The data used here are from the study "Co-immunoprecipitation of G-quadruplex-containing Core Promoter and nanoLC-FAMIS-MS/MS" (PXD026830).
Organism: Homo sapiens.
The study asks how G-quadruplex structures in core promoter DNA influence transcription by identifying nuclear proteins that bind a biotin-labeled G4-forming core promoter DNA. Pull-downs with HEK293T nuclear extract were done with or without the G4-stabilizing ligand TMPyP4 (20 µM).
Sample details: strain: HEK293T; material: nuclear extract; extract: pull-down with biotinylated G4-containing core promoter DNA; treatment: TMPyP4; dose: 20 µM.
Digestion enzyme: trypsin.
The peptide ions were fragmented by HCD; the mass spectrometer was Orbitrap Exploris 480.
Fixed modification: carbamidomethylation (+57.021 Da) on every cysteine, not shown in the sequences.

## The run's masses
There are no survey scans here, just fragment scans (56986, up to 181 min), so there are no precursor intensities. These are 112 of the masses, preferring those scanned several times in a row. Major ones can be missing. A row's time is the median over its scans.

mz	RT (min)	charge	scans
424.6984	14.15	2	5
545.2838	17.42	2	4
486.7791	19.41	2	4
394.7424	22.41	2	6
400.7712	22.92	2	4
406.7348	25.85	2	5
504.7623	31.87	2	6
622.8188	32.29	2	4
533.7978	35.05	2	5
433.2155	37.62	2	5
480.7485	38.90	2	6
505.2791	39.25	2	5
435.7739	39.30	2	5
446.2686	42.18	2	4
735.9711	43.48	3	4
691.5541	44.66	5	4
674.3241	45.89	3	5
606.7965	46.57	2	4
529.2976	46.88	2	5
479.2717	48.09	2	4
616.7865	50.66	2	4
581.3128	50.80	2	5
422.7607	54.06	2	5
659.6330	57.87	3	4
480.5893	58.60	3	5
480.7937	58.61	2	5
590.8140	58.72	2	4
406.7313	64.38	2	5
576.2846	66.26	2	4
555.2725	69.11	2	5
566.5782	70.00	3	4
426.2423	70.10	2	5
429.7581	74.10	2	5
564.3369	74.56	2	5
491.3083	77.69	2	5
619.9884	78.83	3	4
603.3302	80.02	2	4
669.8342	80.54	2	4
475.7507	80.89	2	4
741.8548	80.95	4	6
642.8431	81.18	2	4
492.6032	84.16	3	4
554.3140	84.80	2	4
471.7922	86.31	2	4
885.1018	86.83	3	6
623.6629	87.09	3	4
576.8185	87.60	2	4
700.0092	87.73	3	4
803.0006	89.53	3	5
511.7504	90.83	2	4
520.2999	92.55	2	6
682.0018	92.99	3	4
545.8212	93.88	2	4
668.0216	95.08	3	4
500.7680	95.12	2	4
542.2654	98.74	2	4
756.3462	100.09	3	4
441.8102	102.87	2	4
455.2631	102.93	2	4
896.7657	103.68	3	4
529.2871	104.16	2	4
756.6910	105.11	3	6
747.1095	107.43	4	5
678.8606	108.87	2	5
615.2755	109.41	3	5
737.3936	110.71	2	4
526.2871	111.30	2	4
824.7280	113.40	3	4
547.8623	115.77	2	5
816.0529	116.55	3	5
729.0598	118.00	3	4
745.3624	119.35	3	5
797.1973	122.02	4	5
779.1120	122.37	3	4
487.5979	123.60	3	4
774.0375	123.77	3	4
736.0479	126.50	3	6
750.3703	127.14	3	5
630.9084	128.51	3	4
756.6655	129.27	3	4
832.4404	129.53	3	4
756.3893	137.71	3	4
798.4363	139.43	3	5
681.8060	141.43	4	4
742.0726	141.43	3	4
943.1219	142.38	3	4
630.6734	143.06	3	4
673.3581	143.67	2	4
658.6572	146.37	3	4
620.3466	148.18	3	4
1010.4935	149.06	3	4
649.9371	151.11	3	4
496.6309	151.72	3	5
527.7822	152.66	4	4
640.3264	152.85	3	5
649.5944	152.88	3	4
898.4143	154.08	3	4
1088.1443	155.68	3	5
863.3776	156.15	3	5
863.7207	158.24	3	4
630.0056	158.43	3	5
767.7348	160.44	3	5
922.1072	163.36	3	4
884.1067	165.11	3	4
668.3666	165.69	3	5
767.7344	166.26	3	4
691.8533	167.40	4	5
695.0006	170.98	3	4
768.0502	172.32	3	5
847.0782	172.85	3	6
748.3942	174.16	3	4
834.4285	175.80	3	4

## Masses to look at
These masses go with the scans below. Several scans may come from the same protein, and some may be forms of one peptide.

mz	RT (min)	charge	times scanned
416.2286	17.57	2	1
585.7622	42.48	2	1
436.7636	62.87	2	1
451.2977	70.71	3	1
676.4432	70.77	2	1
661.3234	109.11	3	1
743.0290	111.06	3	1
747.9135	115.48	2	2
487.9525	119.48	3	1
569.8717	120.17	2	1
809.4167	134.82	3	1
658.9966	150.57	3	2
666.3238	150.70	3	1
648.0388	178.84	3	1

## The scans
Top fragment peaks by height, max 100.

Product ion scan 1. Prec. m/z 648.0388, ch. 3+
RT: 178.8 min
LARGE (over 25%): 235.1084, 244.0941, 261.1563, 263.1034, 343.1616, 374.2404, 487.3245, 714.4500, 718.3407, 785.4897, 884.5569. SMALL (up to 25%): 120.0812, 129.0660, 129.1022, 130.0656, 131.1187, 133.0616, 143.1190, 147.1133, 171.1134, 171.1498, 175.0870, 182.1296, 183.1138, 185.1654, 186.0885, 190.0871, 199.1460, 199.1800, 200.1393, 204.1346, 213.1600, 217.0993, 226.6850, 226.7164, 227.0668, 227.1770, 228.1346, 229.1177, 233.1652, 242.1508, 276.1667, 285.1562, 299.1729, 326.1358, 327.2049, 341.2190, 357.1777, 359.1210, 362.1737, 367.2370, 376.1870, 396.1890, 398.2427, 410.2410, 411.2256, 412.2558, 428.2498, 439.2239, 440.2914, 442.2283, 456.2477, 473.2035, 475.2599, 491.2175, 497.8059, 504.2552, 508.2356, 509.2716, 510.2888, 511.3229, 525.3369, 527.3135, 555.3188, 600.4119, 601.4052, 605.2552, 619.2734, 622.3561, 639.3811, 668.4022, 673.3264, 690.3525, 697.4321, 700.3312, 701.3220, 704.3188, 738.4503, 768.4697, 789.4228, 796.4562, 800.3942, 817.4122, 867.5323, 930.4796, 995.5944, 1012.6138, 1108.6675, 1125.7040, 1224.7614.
Peptide call: DFIDQVVLQVANLLLGGK - 99%
Matched peaks:
- 235.1084: a2
- 785.4897: y8
- 263.1034: b2
- 374.2404: y4
- 261.1563: y3
- 884.5569: y9
- 718.3407: b6
- 714.4500: y7
- 244.0941: int DQ
- 487.3245: y5
- 343.1616: int DQV
- 357.1777: int IDQ
- 120.0812: imm. F
- 817.4122: b7
- 242.1508: int LQ
- 1125.7040: y11
- 619.2734: b5
- 1012.6138: y10
- 600.4119: y6
- 341.2190: int VLQ
- 442.2283: int DQVV
- 376.1870: b3
- 995.5944: y10-NH3
- 299.1729: int QVA
- 228.1346: int QV
- 200.1393: int QV-CO
- 412.2558: int LQVA
- 204.1346: y2
- 1224.7614: y12
- 456.2477: int IDQV
- 129.1022: y1-H2O
- 186.0885: int AN
- 185.1654: int VL-CO
- 491.2175: b4
- 147.1133: y1
- 701.3220: b6-NH3
- 285.1562: int VAN
- 398.2427: int VANL
- 227.1770: int LL
- 768.4697: y8-NH3
- 700.3312: b6-H2O
- 229.1177: int ID
- 199.1800: int LL-CO
- 199.1460: int VV
- 327.2049: int QVV
- 213.1600: int VL
- 171.1498: int VV-CO
- 171.1134: int VA
- 1108.6675: y11-NH3
- 143.1190: int VA-CO
- 867.5323: y9-NH3
- 697.4321: y7-NH3
- 473.2035: b4-H2O

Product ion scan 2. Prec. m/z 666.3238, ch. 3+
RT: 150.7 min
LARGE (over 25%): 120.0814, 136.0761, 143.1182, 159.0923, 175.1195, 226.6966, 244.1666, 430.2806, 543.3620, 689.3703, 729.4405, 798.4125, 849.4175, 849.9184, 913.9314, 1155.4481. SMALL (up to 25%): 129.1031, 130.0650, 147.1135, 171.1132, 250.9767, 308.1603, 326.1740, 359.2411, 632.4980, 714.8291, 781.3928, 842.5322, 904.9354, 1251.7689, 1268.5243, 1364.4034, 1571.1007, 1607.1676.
Peptide call: AVECCPTSVELWLALAR with a sodium ion in place of a proton (+21.982 Da); the site is not settled - 90%
Matched peaks:
- 543.3620: y5
- 159.0923: imm. W
- 430.2806: y4
- 913.9314: y15^2
- 729.4405: y6
- 143.1182: a2
- 689.3703: y12^2
- 849.9184: y14^2 isotope
- 1155.4481: b10
- 849.4175: y14^2
- 175.1195: y1
- 842.5322: y7
- 171.1132: b2
- 1268.5243: b11
- 904.9354: y15-H2O^2
- 359.2411: y3

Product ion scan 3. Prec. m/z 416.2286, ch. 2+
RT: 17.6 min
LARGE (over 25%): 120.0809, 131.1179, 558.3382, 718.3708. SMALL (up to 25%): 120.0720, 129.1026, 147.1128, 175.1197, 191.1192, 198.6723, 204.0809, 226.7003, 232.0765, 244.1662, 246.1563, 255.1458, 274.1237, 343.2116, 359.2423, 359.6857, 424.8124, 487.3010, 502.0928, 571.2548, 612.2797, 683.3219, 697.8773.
Peptide call: ICAQLAR - 99%
Matched peaks:
- 558.3382: y5
- 718.3708: y6
- 487.3010: y4
- 175.1197: y1
- 274.1237: b2
- 246.1563: y2
- 359.2423: y3
- 232.0765: int CA
- 204.0809: int CA-CO
- 359.6857: y6^2

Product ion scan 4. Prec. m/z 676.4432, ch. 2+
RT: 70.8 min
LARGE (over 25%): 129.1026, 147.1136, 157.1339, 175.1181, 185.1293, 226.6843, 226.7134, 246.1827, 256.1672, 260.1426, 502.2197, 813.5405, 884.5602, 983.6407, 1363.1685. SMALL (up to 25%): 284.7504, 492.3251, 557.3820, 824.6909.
Peptide call: LAAIVAKQVLLGR - 99%
Matched peaks:
- 884.5602: y8
- 983.6407: y9
- 256.1672: b3
- 813.5405: y7
- 185.1293: b2
- 175.1181: y1
- 157.1339: a2
- 492.3251: y9^2
- 557.3820: y5

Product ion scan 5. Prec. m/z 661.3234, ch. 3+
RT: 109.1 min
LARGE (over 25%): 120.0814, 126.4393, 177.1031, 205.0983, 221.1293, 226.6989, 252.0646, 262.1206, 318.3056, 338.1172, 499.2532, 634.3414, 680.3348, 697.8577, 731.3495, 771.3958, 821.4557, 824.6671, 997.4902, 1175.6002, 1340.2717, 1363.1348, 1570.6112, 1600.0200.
Peptide call: GFGFITFTNPEHASVAMR - 90%
Matched peaks:
- 120.0814: imm. F
- 177.1031: a2
- 997.4902: y9
- 262.1206: b3
- 634.3414: y6
- 680.3348: y12^2
- 205.0983: b2
- 771.3958: y7
- 499.2532: y9^2

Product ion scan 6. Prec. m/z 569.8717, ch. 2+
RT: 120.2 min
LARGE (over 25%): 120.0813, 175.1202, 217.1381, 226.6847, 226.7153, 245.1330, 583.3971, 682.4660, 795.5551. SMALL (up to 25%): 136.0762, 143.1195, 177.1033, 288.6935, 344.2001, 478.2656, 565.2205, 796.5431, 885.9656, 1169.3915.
Peptide call: MLVIVVLPVR - 99%
Matched peaks:
- 682.4660: y6
- 217.1381: a2
- 795.5551: y7
- 245.1330: b2
- 583.3971: y5
- 175.1202: y1
- 344.2001: b3

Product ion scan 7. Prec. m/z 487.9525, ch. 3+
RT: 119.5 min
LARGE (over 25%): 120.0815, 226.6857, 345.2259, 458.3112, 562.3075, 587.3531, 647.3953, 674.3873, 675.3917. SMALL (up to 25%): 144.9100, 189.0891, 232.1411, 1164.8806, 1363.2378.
Peptide call: YRELLLSELLGR - 99%
Matched peaks:
- 675.3917: b5
- 674.3873: y6
- 458.3112: y4
- 345.2259: y3
- 587.3531: y5
- 562.3075: b4
- 647.3953: a5
- 232.1411: y2

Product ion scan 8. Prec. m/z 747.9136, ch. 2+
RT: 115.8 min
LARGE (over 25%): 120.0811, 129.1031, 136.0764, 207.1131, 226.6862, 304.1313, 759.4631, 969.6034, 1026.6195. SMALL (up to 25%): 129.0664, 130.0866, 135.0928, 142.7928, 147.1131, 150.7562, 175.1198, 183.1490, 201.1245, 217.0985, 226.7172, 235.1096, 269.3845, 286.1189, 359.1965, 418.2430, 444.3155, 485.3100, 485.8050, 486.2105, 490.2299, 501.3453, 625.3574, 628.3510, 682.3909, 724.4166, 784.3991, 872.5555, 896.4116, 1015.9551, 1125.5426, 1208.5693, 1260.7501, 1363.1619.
Peptide call: FSSFGPISEVVVVK - 99%
Matched peaks:
- 120.0811: imm. F
- 207.1131: a2
- 1026.6195: y10
- 304.1313: b3-H2O
- 759.4631: y7
- 969.6034: y9
- 129.1031: y1-H2O
- 201.1245: int IS
- 147.1131: y1
- 217.0985: b2-H2O
- 130.0866: y1-NH3
- 444.3155: y4
- 235.1096: b2
- 485.3100: y9^2
- 872.5555: y8
- 625.3574: int PISEVV

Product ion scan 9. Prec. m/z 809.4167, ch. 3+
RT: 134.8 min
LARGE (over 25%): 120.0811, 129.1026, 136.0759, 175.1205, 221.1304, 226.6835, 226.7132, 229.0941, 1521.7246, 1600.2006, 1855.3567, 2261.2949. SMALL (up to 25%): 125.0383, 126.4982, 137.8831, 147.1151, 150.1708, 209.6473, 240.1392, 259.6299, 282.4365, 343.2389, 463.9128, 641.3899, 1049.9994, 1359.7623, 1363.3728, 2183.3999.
Peptide call: no peptide assigned

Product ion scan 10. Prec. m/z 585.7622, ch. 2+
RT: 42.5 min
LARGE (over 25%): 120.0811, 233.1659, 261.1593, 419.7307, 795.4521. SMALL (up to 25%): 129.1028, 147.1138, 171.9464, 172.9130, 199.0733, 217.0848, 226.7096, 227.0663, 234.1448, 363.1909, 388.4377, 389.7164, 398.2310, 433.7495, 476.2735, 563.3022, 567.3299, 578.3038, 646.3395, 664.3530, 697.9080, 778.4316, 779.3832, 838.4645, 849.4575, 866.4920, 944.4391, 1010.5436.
Peptide call: EDFDTSIESK - 99%
Matched peaks:
- 120.0811: imm. F
- 129.1028: y1-H2O
- 234.1448: y2
- 563.3022: y5
- 779.3832: y7
- 147.1138: y1
- 363.1909: y3
- 217.0848: a2
- 227.0663: b2-H2O
- 646.3395: y6-H2O
- 664.3530: y6
- 476.2735: y4

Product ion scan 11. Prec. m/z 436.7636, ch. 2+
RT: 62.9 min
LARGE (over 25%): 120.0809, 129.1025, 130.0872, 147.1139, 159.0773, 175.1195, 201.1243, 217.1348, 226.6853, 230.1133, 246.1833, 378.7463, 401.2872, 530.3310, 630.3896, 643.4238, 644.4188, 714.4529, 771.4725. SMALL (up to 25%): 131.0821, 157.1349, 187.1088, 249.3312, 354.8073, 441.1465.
Peptide call: TGALELLR - 99%
Matched peaks:
- 530.3310: y4
- 159.0773: b2
- 643.4238: y5
- 175.1195: y1
- 771.4725: y7
- 714.4529: y6
- 401.2872: y3
- 230.1133: b3
- 131.0821: a2

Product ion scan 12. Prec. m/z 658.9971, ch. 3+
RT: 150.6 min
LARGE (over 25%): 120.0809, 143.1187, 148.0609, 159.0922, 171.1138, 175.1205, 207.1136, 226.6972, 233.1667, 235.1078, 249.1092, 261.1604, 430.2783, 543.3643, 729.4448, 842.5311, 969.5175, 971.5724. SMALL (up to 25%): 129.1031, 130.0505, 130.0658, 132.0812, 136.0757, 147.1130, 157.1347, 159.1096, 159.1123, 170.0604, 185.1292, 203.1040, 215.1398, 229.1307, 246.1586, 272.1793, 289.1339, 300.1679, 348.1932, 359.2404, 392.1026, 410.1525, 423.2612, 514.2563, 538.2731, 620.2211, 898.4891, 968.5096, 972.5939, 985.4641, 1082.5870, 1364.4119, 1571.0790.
Compared with scan 2, the neutral mass is about 21.98 Da lighter. Recurring here: that scan's b2, y1, y3, y4, y5, y6 and y7.
Peptide call: AVECCPTSVELWLALAR - 99%
Matched peaks:
- 430.2783: y4
- 159.0922: imm. W
- 729.4448: y6
- 543.3643: y5
- 175.1205: y1
- 171.1138: b2
- 842.5311: y7
- 143.1187: a2
- 971.5724: y8
- 359.2404: y3
- 157.1347: int LA-CO
- 246.1586: y2
- 185.1292: int LA
- 620.2211: b5
- 514.2563: int PTSVE
- 229.1307: y2-NH3

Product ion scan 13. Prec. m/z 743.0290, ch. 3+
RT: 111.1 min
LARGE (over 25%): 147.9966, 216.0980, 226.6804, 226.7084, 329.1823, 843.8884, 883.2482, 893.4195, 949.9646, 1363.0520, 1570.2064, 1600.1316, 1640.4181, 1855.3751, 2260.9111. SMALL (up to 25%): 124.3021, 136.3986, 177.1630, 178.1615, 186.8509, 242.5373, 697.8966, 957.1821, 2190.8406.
Peptide call: unassigned

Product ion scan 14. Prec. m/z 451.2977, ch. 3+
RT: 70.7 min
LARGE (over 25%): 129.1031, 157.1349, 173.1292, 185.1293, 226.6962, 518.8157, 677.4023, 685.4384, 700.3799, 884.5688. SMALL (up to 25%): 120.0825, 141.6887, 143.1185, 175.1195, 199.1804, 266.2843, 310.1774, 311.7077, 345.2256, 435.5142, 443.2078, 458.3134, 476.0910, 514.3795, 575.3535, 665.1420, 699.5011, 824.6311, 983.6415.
The same neutral mass as scan 4, at another charge and at about the same time. Recurring here: scan 4's b2, y1, y8 and y9.
Peptide call: LAAIVAKQVLLGR - 99%
Matched peaks:
- 157.1349: a2
- 185.1293: b2
- 685.4384: y6
- 884.5688: y8
- 458.3134: y4
- 345.2256: y3
- 175.1195: y1
- 983.6415: y9

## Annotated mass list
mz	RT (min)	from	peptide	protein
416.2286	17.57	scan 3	ICAQLAR	BAZ1A
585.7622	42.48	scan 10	EDFDTSIESK	BAZ1A
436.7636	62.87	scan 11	TGALELLR	GSN of Bos taurus, a contaminant
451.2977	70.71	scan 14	LAAIVAKQVLLGR	RPL13A
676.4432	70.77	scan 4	LAAIVAKQVLLGR	RPL13A
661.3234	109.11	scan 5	GFGFITFTNPEHASVAMR	RBM3
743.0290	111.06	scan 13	unknown	-
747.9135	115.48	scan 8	FSSFGPISEVVVVK	RBM3
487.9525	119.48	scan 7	YRELLLSELLGR	WHR1
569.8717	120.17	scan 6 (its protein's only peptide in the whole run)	MLVIVVLPVR	MYCBP2 (rests on one peptide)
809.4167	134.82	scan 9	unknown	-
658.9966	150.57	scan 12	AVECCPTSVELWLALAR	PRPF6
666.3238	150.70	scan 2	AVECCPTSVELWLALAR + a sodium ion in place of a proton (+21.982 Da) (site open)	PRPF6
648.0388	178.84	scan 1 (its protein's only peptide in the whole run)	DFIDQVVLQVANLLLGGK	TRMT44 (rests on one peptide)

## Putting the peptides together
- Scans 3 and 10: 2 peptides of Bromodomain adjacent to zinc finger domain protein 1A (BAZ1A, Q9NRL2). These scans cover residues 709-718 and 929-935 of its 1556 residues.
- Scans 5 and 8: 2 peptides of RNA-binding protein 3 (RBM3, P98179). These scans cover residues 26-39 and 48-65 of its 157 residues.